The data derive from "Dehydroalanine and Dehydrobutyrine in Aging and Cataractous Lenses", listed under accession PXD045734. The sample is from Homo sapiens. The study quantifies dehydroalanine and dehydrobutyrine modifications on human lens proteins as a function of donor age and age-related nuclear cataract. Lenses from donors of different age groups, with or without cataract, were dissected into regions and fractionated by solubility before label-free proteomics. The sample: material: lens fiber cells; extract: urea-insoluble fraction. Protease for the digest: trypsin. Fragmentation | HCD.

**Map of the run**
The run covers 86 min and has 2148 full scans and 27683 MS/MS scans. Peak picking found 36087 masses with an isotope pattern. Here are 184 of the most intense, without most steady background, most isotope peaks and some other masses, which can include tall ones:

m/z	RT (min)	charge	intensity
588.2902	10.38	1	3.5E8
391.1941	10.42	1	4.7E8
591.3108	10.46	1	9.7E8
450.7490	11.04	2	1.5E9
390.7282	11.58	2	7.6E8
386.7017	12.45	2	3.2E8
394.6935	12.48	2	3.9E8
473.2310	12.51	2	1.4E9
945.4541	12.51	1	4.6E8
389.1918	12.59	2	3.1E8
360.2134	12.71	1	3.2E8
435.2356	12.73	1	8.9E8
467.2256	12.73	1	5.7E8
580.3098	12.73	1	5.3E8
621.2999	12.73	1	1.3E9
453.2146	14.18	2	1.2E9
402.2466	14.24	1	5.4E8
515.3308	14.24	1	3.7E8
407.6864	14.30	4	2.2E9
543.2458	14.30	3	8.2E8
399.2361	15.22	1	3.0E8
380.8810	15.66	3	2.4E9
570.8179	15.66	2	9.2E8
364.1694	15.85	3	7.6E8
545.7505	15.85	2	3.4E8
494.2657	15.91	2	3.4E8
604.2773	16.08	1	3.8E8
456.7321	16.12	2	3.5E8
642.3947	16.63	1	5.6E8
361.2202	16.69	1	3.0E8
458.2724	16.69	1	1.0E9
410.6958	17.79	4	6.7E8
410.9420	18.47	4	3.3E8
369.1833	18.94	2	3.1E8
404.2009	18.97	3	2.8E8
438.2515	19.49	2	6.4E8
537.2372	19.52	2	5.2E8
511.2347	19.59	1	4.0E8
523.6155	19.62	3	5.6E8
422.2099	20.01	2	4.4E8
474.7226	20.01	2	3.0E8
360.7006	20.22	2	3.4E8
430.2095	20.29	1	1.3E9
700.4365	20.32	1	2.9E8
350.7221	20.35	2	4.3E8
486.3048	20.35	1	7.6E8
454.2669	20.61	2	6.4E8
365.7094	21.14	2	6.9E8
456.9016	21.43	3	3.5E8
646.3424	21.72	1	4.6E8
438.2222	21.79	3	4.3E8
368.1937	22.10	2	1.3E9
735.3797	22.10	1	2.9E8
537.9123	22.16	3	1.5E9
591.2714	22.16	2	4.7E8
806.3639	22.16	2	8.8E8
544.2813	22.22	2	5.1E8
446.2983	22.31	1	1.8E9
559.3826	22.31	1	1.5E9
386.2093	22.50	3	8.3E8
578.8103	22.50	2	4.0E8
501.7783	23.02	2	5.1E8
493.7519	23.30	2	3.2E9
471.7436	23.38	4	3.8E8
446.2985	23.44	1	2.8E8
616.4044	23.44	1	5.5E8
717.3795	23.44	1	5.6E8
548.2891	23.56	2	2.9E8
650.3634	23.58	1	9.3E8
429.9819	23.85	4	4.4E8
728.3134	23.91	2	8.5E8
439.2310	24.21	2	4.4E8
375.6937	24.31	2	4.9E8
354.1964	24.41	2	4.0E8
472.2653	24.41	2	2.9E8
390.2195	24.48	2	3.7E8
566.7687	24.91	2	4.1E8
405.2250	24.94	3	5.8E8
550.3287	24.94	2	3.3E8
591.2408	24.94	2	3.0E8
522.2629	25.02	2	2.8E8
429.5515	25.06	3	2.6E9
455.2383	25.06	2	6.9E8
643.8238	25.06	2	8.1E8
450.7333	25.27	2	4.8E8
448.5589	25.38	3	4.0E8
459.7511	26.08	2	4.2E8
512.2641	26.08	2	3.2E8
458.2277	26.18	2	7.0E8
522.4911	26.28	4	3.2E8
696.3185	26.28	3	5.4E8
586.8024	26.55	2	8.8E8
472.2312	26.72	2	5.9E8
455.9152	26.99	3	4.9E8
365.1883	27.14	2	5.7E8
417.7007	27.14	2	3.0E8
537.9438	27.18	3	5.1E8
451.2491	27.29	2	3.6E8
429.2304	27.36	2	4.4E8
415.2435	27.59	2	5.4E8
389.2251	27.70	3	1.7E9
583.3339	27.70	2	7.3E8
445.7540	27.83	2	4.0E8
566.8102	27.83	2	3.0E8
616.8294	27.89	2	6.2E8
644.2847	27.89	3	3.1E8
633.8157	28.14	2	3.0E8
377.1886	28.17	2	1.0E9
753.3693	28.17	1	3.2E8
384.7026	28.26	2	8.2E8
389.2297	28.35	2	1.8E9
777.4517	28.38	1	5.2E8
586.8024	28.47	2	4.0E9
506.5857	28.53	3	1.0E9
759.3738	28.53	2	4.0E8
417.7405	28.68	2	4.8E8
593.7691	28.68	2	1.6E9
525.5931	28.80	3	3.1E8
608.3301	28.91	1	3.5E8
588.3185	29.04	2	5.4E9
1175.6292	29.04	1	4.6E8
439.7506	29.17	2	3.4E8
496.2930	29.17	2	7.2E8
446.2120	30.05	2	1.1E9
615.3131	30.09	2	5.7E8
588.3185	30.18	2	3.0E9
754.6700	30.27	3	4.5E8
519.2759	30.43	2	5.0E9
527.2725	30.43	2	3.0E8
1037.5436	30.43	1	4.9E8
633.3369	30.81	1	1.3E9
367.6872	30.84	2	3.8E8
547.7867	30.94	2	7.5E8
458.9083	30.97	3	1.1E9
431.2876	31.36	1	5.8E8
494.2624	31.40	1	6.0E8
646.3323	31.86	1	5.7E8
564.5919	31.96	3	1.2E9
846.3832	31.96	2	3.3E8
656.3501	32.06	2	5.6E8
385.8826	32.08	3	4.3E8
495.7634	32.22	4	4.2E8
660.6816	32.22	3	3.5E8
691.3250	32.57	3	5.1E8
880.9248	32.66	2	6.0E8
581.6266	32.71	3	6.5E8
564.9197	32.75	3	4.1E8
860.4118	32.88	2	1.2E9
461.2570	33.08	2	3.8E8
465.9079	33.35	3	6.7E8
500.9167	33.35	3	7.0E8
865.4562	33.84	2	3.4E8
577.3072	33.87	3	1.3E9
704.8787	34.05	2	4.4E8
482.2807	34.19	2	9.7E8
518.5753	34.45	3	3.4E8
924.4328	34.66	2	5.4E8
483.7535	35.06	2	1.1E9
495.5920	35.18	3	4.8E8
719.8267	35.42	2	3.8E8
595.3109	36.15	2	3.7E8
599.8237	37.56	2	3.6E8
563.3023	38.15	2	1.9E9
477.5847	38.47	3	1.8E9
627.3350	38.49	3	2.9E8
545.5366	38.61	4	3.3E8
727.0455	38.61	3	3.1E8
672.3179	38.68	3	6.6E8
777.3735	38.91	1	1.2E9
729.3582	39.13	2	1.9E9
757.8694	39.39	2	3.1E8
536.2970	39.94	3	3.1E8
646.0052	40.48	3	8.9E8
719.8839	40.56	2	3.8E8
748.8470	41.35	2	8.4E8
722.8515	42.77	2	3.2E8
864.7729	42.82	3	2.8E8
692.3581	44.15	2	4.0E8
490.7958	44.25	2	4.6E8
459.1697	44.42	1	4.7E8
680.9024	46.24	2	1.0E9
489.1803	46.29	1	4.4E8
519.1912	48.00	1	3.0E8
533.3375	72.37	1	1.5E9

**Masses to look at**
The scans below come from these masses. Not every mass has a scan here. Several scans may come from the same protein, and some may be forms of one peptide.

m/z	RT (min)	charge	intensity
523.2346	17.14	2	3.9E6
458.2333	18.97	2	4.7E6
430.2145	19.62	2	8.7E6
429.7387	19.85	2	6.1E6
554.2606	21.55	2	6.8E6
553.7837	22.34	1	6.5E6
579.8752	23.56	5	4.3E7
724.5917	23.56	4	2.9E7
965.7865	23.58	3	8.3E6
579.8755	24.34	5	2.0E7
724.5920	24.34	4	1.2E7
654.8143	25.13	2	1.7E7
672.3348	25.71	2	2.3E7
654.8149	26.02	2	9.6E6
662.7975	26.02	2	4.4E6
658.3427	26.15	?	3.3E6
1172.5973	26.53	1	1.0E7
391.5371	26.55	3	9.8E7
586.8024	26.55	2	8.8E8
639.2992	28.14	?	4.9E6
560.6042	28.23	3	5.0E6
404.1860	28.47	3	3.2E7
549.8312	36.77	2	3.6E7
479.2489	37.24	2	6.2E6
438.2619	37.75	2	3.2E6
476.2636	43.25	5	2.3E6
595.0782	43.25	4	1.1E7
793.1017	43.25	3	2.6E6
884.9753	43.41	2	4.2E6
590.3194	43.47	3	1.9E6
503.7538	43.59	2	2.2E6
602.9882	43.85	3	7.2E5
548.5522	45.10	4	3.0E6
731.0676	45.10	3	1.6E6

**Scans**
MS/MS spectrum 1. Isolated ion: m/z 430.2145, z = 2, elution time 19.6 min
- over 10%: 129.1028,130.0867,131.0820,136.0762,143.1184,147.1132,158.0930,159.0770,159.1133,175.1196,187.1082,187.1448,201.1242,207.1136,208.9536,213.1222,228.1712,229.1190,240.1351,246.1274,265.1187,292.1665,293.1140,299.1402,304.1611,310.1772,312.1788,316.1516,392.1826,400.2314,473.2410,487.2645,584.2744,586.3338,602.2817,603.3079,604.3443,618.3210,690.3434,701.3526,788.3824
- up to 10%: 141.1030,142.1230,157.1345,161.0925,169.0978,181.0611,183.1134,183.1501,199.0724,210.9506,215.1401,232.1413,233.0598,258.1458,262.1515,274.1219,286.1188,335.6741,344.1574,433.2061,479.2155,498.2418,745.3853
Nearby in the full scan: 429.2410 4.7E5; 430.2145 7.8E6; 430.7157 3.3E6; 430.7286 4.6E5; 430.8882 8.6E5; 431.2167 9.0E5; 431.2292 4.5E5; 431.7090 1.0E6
Peptide call: ASVQ(deam)YYK 99%
Protein: Lactase-like protein (LCTL, Q6UWM7)
Identified fragments:
129.1028  y1-H2O
130.0867  y1-NH3
131.0820  a2
136.0762  Imm-Y
147.1132  y1
159.0770  b2
240.1351  b3-H2O
258.1458  b3
292.1665  y2-H2O
310.1772  y2
316.1516  internal SVQ(deam)
392.1826  internal VQ(deam)Y
473.2410  y3
479.2155  internal SVQ(deam)Y
584.2744  y4-H2O
602.2817  y4
701.3526  y5
788.3824  y6

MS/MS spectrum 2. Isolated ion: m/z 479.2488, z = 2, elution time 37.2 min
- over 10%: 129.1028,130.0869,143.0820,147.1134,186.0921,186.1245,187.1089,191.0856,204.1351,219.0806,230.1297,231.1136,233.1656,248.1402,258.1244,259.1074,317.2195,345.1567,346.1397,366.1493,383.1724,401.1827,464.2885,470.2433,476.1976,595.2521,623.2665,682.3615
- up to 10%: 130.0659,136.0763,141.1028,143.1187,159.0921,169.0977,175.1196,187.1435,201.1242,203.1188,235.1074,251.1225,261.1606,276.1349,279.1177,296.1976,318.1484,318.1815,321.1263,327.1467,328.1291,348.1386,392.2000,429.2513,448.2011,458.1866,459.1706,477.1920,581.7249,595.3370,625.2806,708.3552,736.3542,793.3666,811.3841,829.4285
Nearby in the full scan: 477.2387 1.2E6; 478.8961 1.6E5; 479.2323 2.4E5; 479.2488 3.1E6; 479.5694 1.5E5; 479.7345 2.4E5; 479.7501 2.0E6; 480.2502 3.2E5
Peptide call: QFSMFLGK 99%
Protein: Glutathione S-transferase Mu 3 (GSTM3, P21266)
Identified fragments:
129.1028  y1-H2O
130.0869  y1-NH3
147.1134  y1
186.1245  y2-H2O
187.1089  y2-NH3
191.0856  internal SM-CO
204.1351  y2
219.0806  internal SM
233.1656  internal FL-CO
235.1074  internal FS
248.1402  a2
251.1225  internal MF-CO
258.1244  b2-H2O
259.1074  b2-NH3
261.1606  internal FL
276.1349  b2
279.1177  internal MF
317.2195  y3
318.1815  internal FLG
345.1567  b3-H2O
346.1397  b3-NH3
348.1386  internal FSM-H2O
366.1493  internal FSM
392.2000  internal MFL
464.2885  y4
470.2433  parent-H2O^2
476.1976  b4-H2O
623.2665  b5-H2O
682.3615  y6
736.3542  b6-H2O
793.3666  b7-H2O
811.3841  b7
829.4285  y7

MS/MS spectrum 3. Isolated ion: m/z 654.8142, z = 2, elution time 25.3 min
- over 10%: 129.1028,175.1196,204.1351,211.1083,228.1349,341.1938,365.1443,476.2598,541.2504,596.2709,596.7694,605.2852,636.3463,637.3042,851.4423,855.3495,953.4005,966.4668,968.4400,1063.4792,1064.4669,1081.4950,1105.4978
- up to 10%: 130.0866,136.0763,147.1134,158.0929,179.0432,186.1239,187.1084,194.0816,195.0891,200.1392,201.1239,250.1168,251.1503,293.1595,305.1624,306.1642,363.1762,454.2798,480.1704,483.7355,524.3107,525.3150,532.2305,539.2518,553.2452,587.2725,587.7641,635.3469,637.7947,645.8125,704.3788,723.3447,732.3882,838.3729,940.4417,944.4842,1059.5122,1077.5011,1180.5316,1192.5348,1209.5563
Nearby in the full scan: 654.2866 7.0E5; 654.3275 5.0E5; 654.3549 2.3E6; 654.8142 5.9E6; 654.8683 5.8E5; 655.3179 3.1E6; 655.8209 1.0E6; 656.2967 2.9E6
Peptide call: VQDDFVEIHGK with a sodium ion in place of a proton (+21.982 Da); the site is not settled 90%
Protein: Alpha-crystallin A chain (CRYAA, P02489)
Identified fragments:
129.1028  y1-H2O
130.0866  y1-NH3
147.1134  y1
186.1239  y2-H2O
187.1084  y2-NH3
195.0891  internal HG
200.1392  a2
204.1351  y2
211.1083  b2-NH3
228.1349  b2
251.1503  internal IH
341.1938  y3
365.1443  b3
454.2798  y4
480.1704  b4
541.2504  y9^2
553.2452  b9^2
596.2709  y10-H2O^2
596.7694  y10-NH3^2
605.2852  y10^2
645.8125  parent-H2O^2
855.3495  b7
940.4417  a8
944.4842  y8
968.4400  b8
1063.4792  y9-H2O
1064.4669  y9-NH3
1077.5011  a9
1081.4950  y9
1105.4978  b9
1192.5348  y10-NH3
1209.5563  y10

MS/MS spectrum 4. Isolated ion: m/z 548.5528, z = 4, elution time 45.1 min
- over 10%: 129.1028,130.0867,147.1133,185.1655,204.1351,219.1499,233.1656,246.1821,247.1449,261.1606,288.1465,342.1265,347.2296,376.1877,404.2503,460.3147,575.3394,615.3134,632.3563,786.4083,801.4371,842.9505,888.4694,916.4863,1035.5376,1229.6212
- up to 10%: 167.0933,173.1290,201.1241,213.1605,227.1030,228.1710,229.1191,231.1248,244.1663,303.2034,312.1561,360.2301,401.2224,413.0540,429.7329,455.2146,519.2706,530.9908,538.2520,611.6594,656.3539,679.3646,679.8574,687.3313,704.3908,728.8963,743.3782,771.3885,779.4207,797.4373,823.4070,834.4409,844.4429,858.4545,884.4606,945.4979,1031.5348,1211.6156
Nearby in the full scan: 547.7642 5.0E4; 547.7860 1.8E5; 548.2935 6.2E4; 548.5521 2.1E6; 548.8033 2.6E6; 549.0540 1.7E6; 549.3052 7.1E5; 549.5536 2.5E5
Peptide call: FVIFLDVKH(cam)FSPEDLTVK 75%
Protein: Alpha-crystallin A chain (CRYAA, P02489), if the peptide is right
Identified fragments:
129.1028  y1-H2O
130.0867  y1-NH3
147.1133  y1
173.1290  internal TV-CO
185.1655  internal VI-CO
201.1241  internal TV
213.1605  internal VI
219.1499  a2
227.1030  internal PE
228.1710  y2-H2O
229.1191  internal LD
233.1656  internal IF-CO
246.1821  y2
247.1449  b2
261.1606  internal IF
347.2296  y3
360.2301  b3
376.1877  internal FLD
401.2224  y7^2
455.2146  internal PEDL
460.3147  y4
575.3394  y5
615.3134  y10^2
679.3646  y11^2
704.3908  y6
728.8963  y12^2
786.4083  y13^2
801.4371  y7
834.4409  y14-NH3^2
842.9505  y14^2
888.4694  y8
916.4863  y15^2
1035.5376  y9
1211.6156  y10-H2O
1229.6212  y10

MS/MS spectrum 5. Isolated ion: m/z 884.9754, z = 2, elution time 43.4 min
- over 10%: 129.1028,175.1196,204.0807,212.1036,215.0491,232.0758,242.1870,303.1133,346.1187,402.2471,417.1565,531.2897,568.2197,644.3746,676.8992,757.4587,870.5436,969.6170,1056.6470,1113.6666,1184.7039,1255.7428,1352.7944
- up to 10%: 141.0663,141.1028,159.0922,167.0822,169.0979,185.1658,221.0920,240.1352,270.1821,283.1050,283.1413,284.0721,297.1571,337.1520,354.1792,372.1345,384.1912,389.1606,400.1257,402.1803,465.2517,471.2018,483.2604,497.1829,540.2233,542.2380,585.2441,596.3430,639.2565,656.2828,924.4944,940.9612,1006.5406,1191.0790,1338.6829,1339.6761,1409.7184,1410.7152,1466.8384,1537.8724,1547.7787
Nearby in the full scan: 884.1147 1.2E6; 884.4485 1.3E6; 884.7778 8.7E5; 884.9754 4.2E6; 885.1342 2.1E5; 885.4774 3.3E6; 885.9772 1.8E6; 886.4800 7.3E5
Peptide call: AC(cam)ANPAAGSVILLENLR 99%
Protein: Phosphoglycerate kinase 1 (PGK1, P00558)
Identified fragments:
141.1028  internal PA-CO
169.0979  internal PA
175.1196  y1
204.0807  a2
212.1036  internal NP
232.0758  b2
240.1352  internal PAA
283.1413  internal ANP
297.1571  internal PAAG
303.1133  b3
346.1187  internal C(cam)AN
354.1792  internal ANPA
384.1912  internal PAAGS
389.1606  a4
400.1257  b4-NH3
402.2471  y3
417.1565  b4
483.2604  internal PAAGSV
497.1829  b5-NH3
531.2897  y4
568.2197  b6-NH3
585.2441  b6
639.2565  b7-NH3
644.3746  y5
656.2828  b7
676.8992  y13^2
757.4587  y6
870.5436  y7
969.6170  y8
1056.6470  y9
1113.6666  y10
1184.7039  y11
1255.7428  y12
1352.7944  y13
1466.8384  y14
1537.8724  y15

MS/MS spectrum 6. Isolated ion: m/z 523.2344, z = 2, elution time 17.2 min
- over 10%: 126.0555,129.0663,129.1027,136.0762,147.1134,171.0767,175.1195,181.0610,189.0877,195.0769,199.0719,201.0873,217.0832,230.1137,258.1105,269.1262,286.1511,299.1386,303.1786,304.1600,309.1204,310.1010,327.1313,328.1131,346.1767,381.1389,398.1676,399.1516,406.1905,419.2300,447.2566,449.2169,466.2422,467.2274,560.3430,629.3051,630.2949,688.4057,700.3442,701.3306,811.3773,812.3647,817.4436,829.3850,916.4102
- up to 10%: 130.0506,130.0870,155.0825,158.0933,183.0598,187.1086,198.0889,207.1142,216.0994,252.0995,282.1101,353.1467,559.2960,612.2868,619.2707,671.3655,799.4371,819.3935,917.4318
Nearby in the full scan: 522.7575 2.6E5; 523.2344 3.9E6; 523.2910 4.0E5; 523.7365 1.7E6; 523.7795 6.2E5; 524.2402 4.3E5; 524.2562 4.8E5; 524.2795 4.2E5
Peptide call: ESQ(deam)AYYQR 85%
Protein: Major prion protein (PRNP, P04156)
Identified fragments:
136.0762  Imm-Y
158.0933  y1-NH3
175.1195  y1
189.0877  a2
199.0719  b2-H2O
201.0873  internal Q(deam)A
217.0832  b2
286.1511  y2-NH3
303.1786  y2
328.1131  b3-H2O
399.1516  b4-H2O
449.2169  y3-NH3
466.2422  y3
629.3051  y4
700.3442  y5
812.3647  y6-NH3
829.3850  y6
916.4102  y7

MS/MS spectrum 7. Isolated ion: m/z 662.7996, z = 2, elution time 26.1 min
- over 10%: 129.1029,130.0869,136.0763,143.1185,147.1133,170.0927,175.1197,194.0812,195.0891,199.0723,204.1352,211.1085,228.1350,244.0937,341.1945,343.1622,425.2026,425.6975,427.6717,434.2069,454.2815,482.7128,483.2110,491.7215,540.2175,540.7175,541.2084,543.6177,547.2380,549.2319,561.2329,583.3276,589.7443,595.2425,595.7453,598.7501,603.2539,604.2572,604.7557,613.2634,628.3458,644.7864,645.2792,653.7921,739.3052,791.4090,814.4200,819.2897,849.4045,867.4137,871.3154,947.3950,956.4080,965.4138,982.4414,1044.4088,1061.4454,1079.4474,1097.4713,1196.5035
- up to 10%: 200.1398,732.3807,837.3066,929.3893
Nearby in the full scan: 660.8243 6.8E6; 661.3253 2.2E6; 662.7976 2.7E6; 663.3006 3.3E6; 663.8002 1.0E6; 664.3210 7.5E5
Peptide call: unidentified

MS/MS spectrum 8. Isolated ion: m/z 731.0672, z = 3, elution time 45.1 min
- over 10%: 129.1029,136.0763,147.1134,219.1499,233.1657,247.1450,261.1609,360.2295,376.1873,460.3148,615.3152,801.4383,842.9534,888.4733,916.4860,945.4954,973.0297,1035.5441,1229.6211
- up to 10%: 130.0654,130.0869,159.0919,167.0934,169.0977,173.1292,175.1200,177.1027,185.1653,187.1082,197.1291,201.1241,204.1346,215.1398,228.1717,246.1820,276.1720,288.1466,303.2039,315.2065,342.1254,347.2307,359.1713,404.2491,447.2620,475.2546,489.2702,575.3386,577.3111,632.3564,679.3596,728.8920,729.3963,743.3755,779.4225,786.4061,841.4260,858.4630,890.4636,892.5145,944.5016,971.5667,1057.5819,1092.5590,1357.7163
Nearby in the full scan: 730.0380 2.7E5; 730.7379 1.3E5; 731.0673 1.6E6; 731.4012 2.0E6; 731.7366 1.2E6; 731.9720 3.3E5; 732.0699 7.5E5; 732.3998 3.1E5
Peptide call: FVIFLDVKH(cam)FSPEDLTVK 70%
Protein: Alpha-crystallin A chain (CRYAA, P02489), if the peptide is right
Identified fragments:
129.1029  y1-H2O
130.0869  y1-NH3
147.1134  y1
173.1292  internal TV-CO
197.1291  internal LT-H2O
201.1241  internal TV
215.1398  internal LT
219.1499  a2
228.1717  y2-H2O
233.1657  internal IF-CO
246.1820  y2
247.1450  b2
261.1609  internal IF
347.2307  y3
360.2295  b3
376.1873  internal FLD
460.3148  y4
475.2546  internal FLDV
489.2702  internal IFLD
575.3386  y5
615.3152  y10^2
679.3596  y11^2
728.8920  y12^2
729.3963  y12^2 isotope
786.4061  y13^2
801.4383  y7
842.9534  y14^2
888.4733  y8
916.4860  y15^2
973.0297  y16^2
1035.5441  y9
1229.6211  y10
1357.7163  y11

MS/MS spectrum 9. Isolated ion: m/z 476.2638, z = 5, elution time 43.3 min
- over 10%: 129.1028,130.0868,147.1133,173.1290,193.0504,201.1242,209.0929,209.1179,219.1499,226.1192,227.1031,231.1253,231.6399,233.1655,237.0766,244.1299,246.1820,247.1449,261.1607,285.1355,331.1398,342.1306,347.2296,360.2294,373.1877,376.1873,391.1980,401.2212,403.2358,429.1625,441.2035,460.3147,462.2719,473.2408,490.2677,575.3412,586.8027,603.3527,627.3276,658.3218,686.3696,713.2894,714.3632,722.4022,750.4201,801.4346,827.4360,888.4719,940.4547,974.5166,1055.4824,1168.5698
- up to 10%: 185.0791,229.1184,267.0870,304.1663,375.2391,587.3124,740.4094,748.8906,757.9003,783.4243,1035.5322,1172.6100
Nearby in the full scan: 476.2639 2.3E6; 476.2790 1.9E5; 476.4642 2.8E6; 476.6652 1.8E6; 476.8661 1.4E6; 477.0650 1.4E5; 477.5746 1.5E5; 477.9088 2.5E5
Peptide call: DKFVIFLDVKHFSPEDLTVK 99%
Protein: Alpha-crystallin A chain (CRYAA, P02489)
Identified fragments:
129.1028  y1-H2O
130.0868  y1-NH3
147.1133  y1
173.1290  internal TV-CO
201.1242  internal TV
219.1499  internal FV-CO
226.1192  b2-H2O
227.1031  b2-NH3
229.1184  internal LD
233.1655  internal IF-CO
244.1299  b2
246.1820  y2
247.1449  internal FV
261.1607  internal IF
285.1355  internal HF
342.1306  internal PED
347.2296  y3
360.2294  internal FVI
373.1877  b3-H2O
375.2391  internal KFV
376.1873  internal FLD
391.1980  b3
401.2212  y7^2
429.1625  internal SPED
460.3147  y4
462.2719  a4
473.2408  b4-NH3
490.2677  b4
575.3412  y5
586.8027  y10^2
603.3527  b5
686.3696  y6-H2O
748.8906  y13-H2O^2
750.4201  b6
757.9003  y13^2
783.4243  y7-H2O
801.4346  y7
888.4719  y8
1035.5322  y9

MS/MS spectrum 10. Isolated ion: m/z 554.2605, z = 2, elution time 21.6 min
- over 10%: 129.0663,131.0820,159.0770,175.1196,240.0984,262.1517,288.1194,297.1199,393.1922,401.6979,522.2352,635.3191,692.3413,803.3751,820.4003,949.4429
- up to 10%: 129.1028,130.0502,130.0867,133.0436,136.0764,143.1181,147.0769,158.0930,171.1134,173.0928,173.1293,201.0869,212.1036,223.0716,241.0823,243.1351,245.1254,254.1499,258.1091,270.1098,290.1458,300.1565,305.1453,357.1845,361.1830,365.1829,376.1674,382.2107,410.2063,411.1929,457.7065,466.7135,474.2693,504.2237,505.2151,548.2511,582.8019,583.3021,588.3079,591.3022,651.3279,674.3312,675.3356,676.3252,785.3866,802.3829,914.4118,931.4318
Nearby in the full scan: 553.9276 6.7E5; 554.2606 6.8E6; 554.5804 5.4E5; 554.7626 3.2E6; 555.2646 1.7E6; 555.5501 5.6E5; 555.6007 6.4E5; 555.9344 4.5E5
Peptide call: SAEQGLEMSR 99%
Protein: Lactase-like protein (LCTL, Q6UWM7)
Identified fragments:
131.0820  a2
143.1181  internal GL-CO
158.0930  y1-NH3
159.0770  b2
171.1134  internal GL
173.0928  internal AE-CO
175.1196  y1
201.0869  internal AE
240.0984  internal EQ-H2O
243.1351  internal LE
245.1254  y2-NH3
258.1091  internal EQ
262.1517  y2
270.1098  b3-H2O
288.1194  b3
300.1565  internal GLE
376.1674  y3-NH3
393.1922  y3
401.6979  y7-H2O^2
466.7135  y8-NH3^2
504.2237  y4-H2O
522.2352  y4
635.3191  y5
674.3312  y6-H2O
692.3413  y6
802.3829  y7-H2O
803.3751  y7-NH3
820.4003  y7
931.4318  y8-H2O
949.4429  y8

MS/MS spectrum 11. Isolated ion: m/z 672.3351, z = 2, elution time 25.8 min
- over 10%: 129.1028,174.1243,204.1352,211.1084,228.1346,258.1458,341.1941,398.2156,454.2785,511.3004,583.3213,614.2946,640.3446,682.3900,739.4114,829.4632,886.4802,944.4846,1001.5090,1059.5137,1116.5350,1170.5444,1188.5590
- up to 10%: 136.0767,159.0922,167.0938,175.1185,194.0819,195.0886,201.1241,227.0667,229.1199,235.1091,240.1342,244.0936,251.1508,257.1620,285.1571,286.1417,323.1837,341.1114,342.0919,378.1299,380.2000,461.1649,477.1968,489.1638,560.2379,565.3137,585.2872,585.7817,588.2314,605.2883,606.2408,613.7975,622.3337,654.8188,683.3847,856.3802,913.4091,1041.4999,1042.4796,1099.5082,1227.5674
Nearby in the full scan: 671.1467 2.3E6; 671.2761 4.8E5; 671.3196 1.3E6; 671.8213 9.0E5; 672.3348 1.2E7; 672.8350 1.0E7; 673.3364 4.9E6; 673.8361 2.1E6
Peptide call: VQDDFVEIH(cam)GK 45%; alternatively VQDDFVE(cam)IHGK 15%; alternatively (cam)-VQDDFVEIHGK 10%
The fragments leave the site open.
Protein: Alpha-crystallin A chain (CRYAA, P02489), if the peptide is right
Identified fragments under the best match:
129.1028  y1-H2O
204.1352  y2
211.1084  b2-NH3
228.1346  b2
378.1299  internal DDF
398.2156  y3
477.1968  internal DDFV
511.3004  y4
588.2314  b5-NH3
613.7975  y10-H2O^2
614.2946  y10-H2O^2 isotope
622.3337  y5-H2O
640.3446  y5
739.4114  y6
886.4802  y7
1001.5090  y8
1099.5082  y9-NH3
1116.5350  y9
1227.5674  y10-NH3

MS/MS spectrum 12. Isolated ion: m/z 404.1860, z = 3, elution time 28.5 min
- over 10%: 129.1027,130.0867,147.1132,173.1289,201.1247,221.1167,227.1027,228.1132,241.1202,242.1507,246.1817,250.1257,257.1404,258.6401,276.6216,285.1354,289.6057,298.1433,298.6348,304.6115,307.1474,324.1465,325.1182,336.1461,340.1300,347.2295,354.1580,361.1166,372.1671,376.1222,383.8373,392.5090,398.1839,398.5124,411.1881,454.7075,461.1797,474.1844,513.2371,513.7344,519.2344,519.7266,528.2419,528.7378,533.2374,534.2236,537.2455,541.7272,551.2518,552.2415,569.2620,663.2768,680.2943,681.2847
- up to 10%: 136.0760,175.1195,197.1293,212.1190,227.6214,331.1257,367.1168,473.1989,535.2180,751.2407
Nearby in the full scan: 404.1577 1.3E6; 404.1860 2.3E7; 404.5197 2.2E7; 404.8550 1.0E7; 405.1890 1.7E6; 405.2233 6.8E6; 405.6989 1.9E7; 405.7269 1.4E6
Compared with scan 9, this peptide measures about 1166.75 Da lighter. Shared peaks include that scan's y1, y2 and y3.
Peptide call: HFSPEDLTVK and a calcium ion in place of two protons (+37.947 Da), position not fixed by the fragments 90%
Protein: Alpha-crystallin A chain (CRYAA, P02489)
Identified fragments:
129.1027  y1-H2O
130.0867  y1-NH3
147.1132  y1
173.1289  internal TV-CO
201.1247  internal TV
227.1027  internal PE
246.1817  y2
257.1404  a2
285.1354  b2
298.1433  y5-H2O^2
298.6348  y5-NH3^2
307.1474  y5^2
347.2295  y3
354.1580  b3-H2O
367.1168  b6-H2O^2
372.1671  b3
376.1222  b6^2
398.1839  parent-H2O^3
398.5124  parent-NH3^3
411.1881  y7-H2O^2
454.7075  y8-H2O^2
474.1844  b8-H2O^2
528.2419  y9-H2O^2
528.7378  y9-NH3^2
537.2455  y9^2
751.2407  b6

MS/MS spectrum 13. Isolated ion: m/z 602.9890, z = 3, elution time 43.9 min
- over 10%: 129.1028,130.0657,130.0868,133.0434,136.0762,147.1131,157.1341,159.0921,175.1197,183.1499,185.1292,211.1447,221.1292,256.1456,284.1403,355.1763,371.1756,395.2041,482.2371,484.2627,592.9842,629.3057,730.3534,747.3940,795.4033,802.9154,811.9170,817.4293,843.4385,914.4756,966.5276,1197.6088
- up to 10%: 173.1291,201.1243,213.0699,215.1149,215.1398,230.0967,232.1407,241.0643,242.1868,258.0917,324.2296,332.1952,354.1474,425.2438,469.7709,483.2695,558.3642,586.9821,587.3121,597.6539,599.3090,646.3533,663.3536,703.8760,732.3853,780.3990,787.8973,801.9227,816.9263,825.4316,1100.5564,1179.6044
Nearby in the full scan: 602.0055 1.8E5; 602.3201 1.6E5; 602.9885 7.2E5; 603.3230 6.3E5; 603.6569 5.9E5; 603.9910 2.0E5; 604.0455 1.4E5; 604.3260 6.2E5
Peptide call: ALESPERPFLAILGGAK + a potassium ion in place of a proton (+37.956 Da) (site open) 40%
Protein: Phosphoglycerate kinase 1 (PGK1, P00558), if the peptide is right
Identified fragments:
129.1028  y1-H2O
130.0868  y1-NH3
147.1131  y1
157.1341  a2
185.1292  b2
201.1243  y2-NH3
332.1952  y4
558.3642  y6
646.3533  y12-H2O^2
703.8760  y13^2
747.3940  y14^2
795.4033  b15^2
802.9154  y15-H2O^2
811.9170  y15^2

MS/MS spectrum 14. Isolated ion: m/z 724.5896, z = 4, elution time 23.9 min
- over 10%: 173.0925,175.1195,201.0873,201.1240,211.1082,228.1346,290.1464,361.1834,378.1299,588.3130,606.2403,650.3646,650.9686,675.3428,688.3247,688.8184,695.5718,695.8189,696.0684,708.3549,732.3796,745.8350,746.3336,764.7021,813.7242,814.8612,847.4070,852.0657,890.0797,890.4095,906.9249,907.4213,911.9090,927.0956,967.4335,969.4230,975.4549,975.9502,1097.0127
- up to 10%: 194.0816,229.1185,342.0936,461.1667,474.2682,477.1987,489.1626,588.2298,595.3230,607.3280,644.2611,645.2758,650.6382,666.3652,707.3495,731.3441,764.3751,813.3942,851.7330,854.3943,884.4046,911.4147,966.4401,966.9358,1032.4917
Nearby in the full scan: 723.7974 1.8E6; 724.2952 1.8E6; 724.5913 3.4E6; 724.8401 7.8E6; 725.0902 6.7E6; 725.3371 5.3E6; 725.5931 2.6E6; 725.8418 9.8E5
Peptide call: VQDDFVEIHGKHN(deam)ERQDDHGYISR 85%; alternatively VQDDFVEIHGKHNERQ(deam)DDHGYISR 10%
The fragments leave the site open.
Protein: Alpha-crystallin A chain (CRYAA, P02489)
Identified fragments under the best match:
175.1195  y1
211.1082  b2-NH3
228.1346  b2
378.1299  internal DDF
477.1987  internal DDFV
588.2298  b5-NH3
595.3230  y5
650.6382  y16^3
650.9686  y16^3 isotope
688.3247  y11^2
731.3441  y18^3
732.3796  y6
745.8350  y12^2
746.3336  y12^2 isotope
764.3751  y19^3
813.3942  y20^3
813.7242  y20^3 isotope
847.4070  y7
851.7330  y21^3
852.0657  y21^3 isotope
890.0797  y22^3
890.4095  y22^3 isotope
906.9249  y15^2
907.4213  y15^2 isotope
966.4401  y16-H2O^2
966.9358  y16-NH3^2
967.4335  y16-NH3^2 isotope
975.4549  y16^2
975.9502  y16^2 isotope

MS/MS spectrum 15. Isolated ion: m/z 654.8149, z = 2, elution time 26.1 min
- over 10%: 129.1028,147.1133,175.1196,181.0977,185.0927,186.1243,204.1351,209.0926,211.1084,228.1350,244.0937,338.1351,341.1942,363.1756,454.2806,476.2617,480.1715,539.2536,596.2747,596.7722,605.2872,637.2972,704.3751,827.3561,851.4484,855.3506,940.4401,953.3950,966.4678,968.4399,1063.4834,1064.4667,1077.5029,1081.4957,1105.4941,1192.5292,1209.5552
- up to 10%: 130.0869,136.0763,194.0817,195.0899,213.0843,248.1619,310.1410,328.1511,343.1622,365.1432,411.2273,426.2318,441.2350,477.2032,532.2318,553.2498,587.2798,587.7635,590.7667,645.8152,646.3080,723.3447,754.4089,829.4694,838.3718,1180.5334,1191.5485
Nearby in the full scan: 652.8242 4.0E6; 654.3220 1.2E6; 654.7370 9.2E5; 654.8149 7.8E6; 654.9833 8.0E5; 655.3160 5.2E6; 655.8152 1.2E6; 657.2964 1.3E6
Same precursor as scan 3. A modification may sit on another residue here, which would move the fragments between the two sites. The peaks in common include scan 3's b9^2, y1, y2, y3, y4, y9, y10 and y10^2.
Peptide call: VQDDFVEIHGK, carrying a sodium ion in place of a proton (+21.982 Da) at an undetermined site 90%
Protein: Alpha-crystallin A chain (CRYAA, P02489)
Identified fragments:
129.1028  y1-H2O
130.0869  y1-NH3
147.1133  y1
186.1243  y2-H2O
195.0899  internal HG
204.1351  y2
211.1084  b2-NH3
228.1350  b2
244.0937  internal QD
341.1942  y3
343.1622  b3
454.2806  y4
480.1715  b4
553.2498  b9^2
596.2747  y10-H2O^2
596.7722  y10-NH3^2
605.2872  y10^2
645.8152  parent-H2O^2
646.3080  parent-NH3^2
827.3561  a7
855.3506  b7
940.4401  a8
966.4678  y8
968.4399  b8
1063.4834  y9-H2O
1064.4667  y9-NH3
1077.5029  a9
1081.4957  y9
1105.4941  b9
1191.5485  y10-H2O
1192.5292  y10-NH3
1209.5552  y10

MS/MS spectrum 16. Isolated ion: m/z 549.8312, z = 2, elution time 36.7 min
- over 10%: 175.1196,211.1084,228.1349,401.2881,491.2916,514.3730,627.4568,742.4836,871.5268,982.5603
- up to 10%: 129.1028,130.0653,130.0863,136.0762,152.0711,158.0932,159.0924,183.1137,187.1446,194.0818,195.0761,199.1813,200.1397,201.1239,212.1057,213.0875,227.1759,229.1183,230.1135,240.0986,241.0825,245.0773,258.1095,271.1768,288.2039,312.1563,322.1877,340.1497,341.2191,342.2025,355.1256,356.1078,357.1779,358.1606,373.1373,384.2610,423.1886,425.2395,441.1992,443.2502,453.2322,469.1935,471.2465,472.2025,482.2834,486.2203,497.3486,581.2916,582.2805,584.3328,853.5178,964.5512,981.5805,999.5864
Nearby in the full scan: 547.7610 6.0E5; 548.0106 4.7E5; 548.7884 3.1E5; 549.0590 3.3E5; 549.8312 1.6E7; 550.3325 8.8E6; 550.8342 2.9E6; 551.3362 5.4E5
Peptide call: VQEDIILLR 99%
Protein: Lactase-like protein (LCTL, Q6UWM7)
Identified fragments:
158.0932  y1-NH3
175.1196  y1
199.1813  internal II-CO
200.1397  a2
201.1239  internal DI-CO
211.1084  b2-NH3
227.1759  internal II
228.1349  b2
229.1183  internal DI
230.1135  internal QE-CO
240.0986  internal QE-H2O
245.0773  internal ED
258.1095  internal QE
271.1768  y2-NH3
288.2039  y2
340.1497  b3-NH3
342.2025  internal DII
355.1256  internal QED-H2O
357.1779  b3
358.1606  internal EDI
373.1373  internal QED
384.2610  y3-NH3
401.2881  y3
471.2465  internal EDII
472.2025  b4
486.2203  internal QEDI
491.2916  y8-H2O^2
497.3486  y4-NH3
514.3730  y4
627.4568  y5
742.4836  y6
853.5178  y7-H2O
871.5268  y7
981.5805  y8-H2O
982.5603  y8-NH3
999.5864  y8

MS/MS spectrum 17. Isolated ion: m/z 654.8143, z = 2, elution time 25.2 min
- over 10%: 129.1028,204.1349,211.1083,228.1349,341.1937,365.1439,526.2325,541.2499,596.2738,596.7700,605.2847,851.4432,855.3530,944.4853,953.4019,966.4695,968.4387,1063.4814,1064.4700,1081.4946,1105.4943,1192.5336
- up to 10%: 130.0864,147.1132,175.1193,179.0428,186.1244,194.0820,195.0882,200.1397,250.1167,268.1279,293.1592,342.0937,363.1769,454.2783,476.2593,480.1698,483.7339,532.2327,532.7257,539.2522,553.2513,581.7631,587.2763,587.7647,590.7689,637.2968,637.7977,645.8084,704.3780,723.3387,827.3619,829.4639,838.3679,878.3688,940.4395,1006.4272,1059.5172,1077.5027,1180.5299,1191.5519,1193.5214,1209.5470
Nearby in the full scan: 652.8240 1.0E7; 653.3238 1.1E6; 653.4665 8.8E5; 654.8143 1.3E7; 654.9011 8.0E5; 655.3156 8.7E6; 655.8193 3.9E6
The same precursor as scan 3 and at about the same time. The peaks in common include scan 3's y2, y3, y4, y8, y9, y9^2, y10 and y10^2.
Peptide call: VQDDFVEIHGK, carrying a sodium ion in place of a proton (+21.982 Da) at an undetermined site 90%
Protein: Alpha-crystallin A chain (CRYAA, P02489)
Identified fragments:
129.1028  y1-H2O
130.0864  y1-NH3
147.1132  y1
186.1244  y2-H2O
195.0882  internal HG
200.1397  a2
204.1349  y2
211.1083  b2-NH3
228.1349  b2
341.1937  y3
365.1439  b3
454.2783  y4
480.1698  b4
541.2499  y9^2
553.2513  b9^2
581.7631  b10^2
596.2738  y10-H2O^2
596.7700  y10-NH3^2
605.2847  y10^2
645.8084  parent-H2O^2
827.3619  a7
829.4639  y7
855.3530  b7
940.4395  a8
944.4853  y8
968.4387  b8
1063.4814  y9-H2O
1064.4700  y9-NH3
1077.5027  a9
1081.4946  y9
1105.4943  b9
1191.5519  y10-H2O
1192.5336  y10-NH3
1209.5470  y10

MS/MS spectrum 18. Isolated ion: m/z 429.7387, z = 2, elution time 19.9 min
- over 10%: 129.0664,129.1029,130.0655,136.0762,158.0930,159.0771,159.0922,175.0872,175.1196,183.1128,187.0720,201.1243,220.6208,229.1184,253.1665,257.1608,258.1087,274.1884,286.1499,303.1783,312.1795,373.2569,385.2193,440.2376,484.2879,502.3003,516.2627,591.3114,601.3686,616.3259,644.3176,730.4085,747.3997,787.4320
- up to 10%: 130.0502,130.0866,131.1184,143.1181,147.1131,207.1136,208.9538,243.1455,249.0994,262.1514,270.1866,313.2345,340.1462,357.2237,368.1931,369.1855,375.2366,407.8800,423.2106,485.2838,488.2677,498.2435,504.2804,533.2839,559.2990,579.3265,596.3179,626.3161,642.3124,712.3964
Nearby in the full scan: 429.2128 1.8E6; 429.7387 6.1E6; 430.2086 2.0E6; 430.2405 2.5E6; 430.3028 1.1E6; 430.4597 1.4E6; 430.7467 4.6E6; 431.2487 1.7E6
Peptide call: AGQ(deam)VEVVR 99%
Protein: Ankyrin-2 (ANK2, Q01484)
Identified fragments:
129.0664  b2
158.0930  y1-NH3
159.0771  internal GQ(deam)-CO
175.1196  y1
187.0720  internal GQ(deam)
201.1243  internal Q(deam)V-CO
229.1184  internal Q(deam)V
257.1608  y2-NH3
258.1087  b3
274.1884  y2
373.2569  y3
385.2193  y7-H2O^2
484.2879  y4-H2O
502.3003  y4
601.3686  y5
712.3964  y6-H2O
730.4085  y6
787.4320  y7

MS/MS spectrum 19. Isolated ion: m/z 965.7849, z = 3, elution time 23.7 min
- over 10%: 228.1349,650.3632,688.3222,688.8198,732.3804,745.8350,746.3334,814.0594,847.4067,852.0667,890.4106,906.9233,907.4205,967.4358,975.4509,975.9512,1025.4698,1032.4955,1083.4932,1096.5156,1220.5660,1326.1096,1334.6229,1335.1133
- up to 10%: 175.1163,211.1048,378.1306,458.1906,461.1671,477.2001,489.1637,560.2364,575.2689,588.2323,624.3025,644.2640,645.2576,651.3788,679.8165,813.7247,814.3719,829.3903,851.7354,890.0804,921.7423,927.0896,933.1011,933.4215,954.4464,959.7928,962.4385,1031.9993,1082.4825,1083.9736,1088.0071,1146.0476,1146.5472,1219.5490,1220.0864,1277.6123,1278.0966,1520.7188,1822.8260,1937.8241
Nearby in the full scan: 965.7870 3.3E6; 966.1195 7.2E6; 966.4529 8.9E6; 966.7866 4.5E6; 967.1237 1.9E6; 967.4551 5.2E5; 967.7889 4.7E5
The same neutral mass as scan 14, at another charge and at about the same time. Recurring here: that scan's y6, y7, y11^2, y12^2, y15^2, y16^2, y21^3 and y22^3.
Peptide call: VQDDFVEIHGKHN(deam)ERQDDHGYISR 90%; alternatively VQDDFVEIHGKHNERQ(deam)DDHGYISR 10%
The fragments leave the site open.
Protein: Alpha-crystallin A chain (CRYAA, P02489)
Identified fragments under the best match:
175.1163  y1
211.1048  b2-NH3
228.1349  b2
378.1306  internal DDF
458.1906  b4
477.2001  internal DDFV
588.2323  b5-NH3
679.8165  y11-NH3^2
688.3222  y11^2
688.8198  y11^2 isotope
732.3804  y6
745.8350  y12^2
746.3334  y12^2 isotope
814.3719  y13^2
829.3903  y7-H2O
847.4067  y7
851.7354  y21^3
852.0667  y21^3 isotope
890.0804  y22^3
890.4106  y22^3 isotope
906.9233  y15^2
907.4205  y15^2 isotope
959.7928  parent-H2O^3
962.4385  y8
975.4509  y16^2
975.9512  y16^2 isotope
1031.9993  y17^2
1082.4825  b18^2
1088.0071  y18-NH3^2
1096.5156  y18^2
1146.0476  y19^2
1146.5472  y19^2 isotope
1326.1096  y22-NH3^2
1334.6229  y22^2
1335.1133  y22^2 isotope
1520.7188  b13

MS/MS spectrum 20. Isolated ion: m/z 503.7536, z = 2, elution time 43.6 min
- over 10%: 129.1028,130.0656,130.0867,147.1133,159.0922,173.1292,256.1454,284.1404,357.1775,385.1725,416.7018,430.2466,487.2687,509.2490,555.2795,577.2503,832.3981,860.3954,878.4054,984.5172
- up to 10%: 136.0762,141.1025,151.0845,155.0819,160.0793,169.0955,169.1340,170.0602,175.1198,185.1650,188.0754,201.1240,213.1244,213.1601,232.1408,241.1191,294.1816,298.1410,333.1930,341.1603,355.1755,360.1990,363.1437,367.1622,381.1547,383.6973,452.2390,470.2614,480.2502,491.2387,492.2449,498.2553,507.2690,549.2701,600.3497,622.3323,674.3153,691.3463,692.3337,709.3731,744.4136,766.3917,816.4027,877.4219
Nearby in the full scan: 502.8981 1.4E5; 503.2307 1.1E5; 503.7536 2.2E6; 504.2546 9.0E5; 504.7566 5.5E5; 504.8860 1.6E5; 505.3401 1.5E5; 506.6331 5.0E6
Peptide call: no confident match

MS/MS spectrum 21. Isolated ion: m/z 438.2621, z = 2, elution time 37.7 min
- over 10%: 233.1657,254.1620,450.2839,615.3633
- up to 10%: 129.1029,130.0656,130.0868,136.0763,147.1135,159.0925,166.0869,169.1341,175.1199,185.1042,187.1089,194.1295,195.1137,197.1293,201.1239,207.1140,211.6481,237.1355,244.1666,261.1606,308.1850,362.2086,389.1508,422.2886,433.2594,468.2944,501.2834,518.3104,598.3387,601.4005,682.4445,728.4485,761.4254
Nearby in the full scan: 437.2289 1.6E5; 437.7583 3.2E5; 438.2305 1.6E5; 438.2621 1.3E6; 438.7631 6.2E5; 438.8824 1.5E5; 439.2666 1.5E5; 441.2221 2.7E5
Peptide call: FLPRPVF 99%
Protein: Glutathione S-transferase Mu 2 (GSTM2, P28161) (or a close relative)
Identified fragments:
166.0869  y1
169.1341  internal PV-CO
197.1293  internal PV
233.1657  a2
254.1620  internal PR
261.1606  b2
308.1850  y5^2
362.2086  y3
450.2839  internal PRPV
501.2834  y4-NH3
518.3104  y4
598.3387  y5-NH3
615.3633  y5
728.4485  y6

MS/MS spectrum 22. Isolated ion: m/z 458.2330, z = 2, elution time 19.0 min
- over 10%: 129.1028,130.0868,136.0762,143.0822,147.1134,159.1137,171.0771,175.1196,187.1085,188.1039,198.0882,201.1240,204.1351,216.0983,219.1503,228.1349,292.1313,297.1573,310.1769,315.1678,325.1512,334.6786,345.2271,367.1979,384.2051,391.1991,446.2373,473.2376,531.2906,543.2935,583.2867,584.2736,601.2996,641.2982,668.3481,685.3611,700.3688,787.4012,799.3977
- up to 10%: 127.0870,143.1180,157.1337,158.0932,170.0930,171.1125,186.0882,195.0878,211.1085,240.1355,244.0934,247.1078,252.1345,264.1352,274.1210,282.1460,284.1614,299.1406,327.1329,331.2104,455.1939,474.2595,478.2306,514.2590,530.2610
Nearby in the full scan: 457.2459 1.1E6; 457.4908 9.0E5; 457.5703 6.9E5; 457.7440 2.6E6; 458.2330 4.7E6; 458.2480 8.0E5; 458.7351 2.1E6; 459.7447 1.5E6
Against scan 1, the neutral mass is about 56.04 Da heavier. Shared peaks include that scan's y1, y2 and y3.
Peptide call: (cam)-ASVQYYK 90%
Protein: Lactase-like protein (LCTL, Q6UWM7)
Identified fragments:
129.1028  y1-H2O
130.0868  y1-NH3
136.0762  Imm-Y
147.1134  y1
188.1039  a2
198.0882  b2-H2O
216.0983  b2
297.1573  b3-H2O
310.1769  y2
315.1678  b3
391.1991  internal VQY
455.1939  internal QYY
473.2376  y3
478.2306  internal SVQY
583.2867  y4-H2O
584.2736  y4-NH3
601.2996  y4
700.3688  y5
787.4012  y6

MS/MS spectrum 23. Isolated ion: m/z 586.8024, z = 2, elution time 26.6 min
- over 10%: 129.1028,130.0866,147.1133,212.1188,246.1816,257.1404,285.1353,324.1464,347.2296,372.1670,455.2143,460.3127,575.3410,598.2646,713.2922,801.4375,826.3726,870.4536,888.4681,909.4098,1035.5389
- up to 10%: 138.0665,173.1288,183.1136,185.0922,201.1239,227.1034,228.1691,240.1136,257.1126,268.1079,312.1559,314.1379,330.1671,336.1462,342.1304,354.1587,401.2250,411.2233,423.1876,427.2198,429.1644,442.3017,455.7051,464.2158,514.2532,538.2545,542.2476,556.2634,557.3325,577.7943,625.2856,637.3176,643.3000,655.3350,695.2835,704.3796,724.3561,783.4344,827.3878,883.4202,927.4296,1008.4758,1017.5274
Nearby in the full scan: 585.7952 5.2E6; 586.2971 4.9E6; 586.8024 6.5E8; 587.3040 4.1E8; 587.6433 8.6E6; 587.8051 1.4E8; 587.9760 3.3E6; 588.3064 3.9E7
Relative to scan 12, this peptide measures about 37.95 Da lighter. Shared peaks include that scan's b2, b3, y1, y2 and y3. Moved by the same mass: scan 12's b6 to 713.2922.
Peptide call: HFSPEDLTVK 99%
Protein: Alpha-crystallin A chain (CRYAA, P02489)
Identified fragments:
129.1028  y1-H2O
130.0866  y1-NH3
147.1133  y1
173.1288  internal TV-CO
183.1136  internal TV-H2O
185.0922  internal SP
201.1239  internal TV
227.1034  internal PE
228.1691  y2-H2O
246.1816  y2
257.1404  a2
285.1353  b2
312.1559  internal DLT-H2O
314.1379  internal SPE
330.1671  internal DLT
342.1304  internal PED
347.2296  y3
354.1587  b3-H2O
372.1670  b3
401.2250  y7^2
429.1644  internal SPED
442.3017  y4-H2O
455.2143  b8-H2O^2
460.3127  y4
464.2158  b8^2
556.2634  internal PEDLT
557.3325  y5-H2O
575.3410  y5
577.7943  parent-H2O^2
598.2646  b5
655.3350  internal PEDLTV
695.2835  b6-H2O
704.3796  y6
713.2922  b6
783.4344  y7-H2O
801.4375  y7
826.3726  b7
870.4536  y8-H2O
888.4681  y8
909.4098  b8-H2O
927.4296  b8
1008.4758  b9-H2O
1017.5274  y9-H2O
1035.5389  y9

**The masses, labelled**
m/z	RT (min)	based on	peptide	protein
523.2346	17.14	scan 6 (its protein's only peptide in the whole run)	ESQ(deam)AYYQR	PRNP (rests on one peptide)
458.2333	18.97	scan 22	(cam)-ASVQYYK	LCTL
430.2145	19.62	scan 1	ASVQ(deam)YYK	LCTL
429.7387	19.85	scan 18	AGQ(deam)VEVVR	ANK2
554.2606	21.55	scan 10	SAEQGLEMSR	LCTL
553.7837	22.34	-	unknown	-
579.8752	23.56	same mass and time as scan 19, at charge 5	VQDDFVEIHGKHN(deam)ERQDDHGYISR (site uncertain)	CRYAA
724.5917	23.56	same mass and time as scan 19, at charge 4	VQDDFVEIHGKHN(deam)ERQDDHGYISR (site uncertain)	CRYAA
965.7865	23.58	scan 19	VQDDFVEIHGKHN(deam)ERQDDHGYISR (site uncertain)	CRYAA
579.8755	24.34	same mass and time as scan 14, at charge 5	VQDDFVEIHGKHN(deam)ERQDDHGYISR (site uncertain)	CRYAA
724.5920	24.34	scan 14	VQDDFVEIHGKHN(deam)ERQDDHGYISR (site uncertain)	CRYAA
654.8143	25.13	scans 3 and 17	VQDDFVEIHGK with a sodium ion in place of a proton (+21.982 Da); the site is not settled	CRYAA
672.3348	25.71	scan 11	VQDDFVEIH(cam)GK (only a guess)	CRYAA, if the peptide is right
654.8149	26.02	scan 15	VQDDFVEIHGK with a sodium ion in place of a proton (+21.982 Da); the site is not settled	CRYAA
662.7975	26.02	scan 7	unknown	-
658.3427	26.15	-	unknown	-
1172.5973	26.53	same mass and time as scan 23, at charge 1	HFSPEDLTVK	CRYAA
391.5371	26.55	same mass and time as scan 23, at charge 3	HFSPEDLTVK	CRYAA
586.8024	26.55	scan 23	HFSPEDLTVK	CRYAA
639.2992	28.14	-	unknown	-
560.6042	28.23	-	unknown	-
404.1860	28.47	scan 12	HFSPEDLTVK + a calcium ion in place of two protons (+37.947 Da) (site open)	CRYAA
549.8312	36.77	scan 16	VQEDIILLR	LCTL
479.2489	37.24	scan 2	QFSMFLGK	GSTM3
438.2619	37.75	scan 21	FLPRPVF	GSTM2 (or a close relative)
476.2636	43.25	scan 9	DKFVIFLDVKHFSPEDLTVK	CRYAA
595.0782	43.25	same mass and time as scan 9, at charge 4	DKFVIFLDVKHFSPEDLTVK	CRYAA
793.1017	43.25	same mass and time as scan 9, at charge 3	DKFVIFLDVKHFSPEDLTVK	CRYAA
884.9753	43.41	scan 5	AC(cam)ANPAAGSVILLENLR	PGK1
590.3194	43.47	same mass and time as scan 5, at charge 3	AC(cam)ANPAAGSVILLENLR	PGK1
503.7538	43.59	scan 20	unknown	-
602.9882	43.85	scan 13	ALESPERPFLAILGGAK and a potassium ion in place of a proton (+37.956 Da), position not fixed by the fragments (only a guess)	PGK1, if the peptide is right
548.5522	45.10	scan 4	FVIFLDVKH(cam)FSPEDLTVK (uncertain)	CRYAA, if the peptide is right
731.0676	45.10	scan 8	FVIFLDVKH(cam)FSPEDLTVK (uncertain)	CRYAA, if the peptide is right

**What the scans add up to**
- Scans 1, 10, 16 and 22: 3 peptides of Lactase-like protein (LCTL, Q6UWM7). These scans cover residues 93-101, 311-320 and 489-495 of its 567 residues.
- Scans 3, 9, 12, 14, 15, 17, 19 and 23: 4 peptides of Alpha-crystallin A chain (CRYAA, P02489). These scans cover residues 69-112 of its 173 residues. Scans 4, 8 and 11 may belong here too.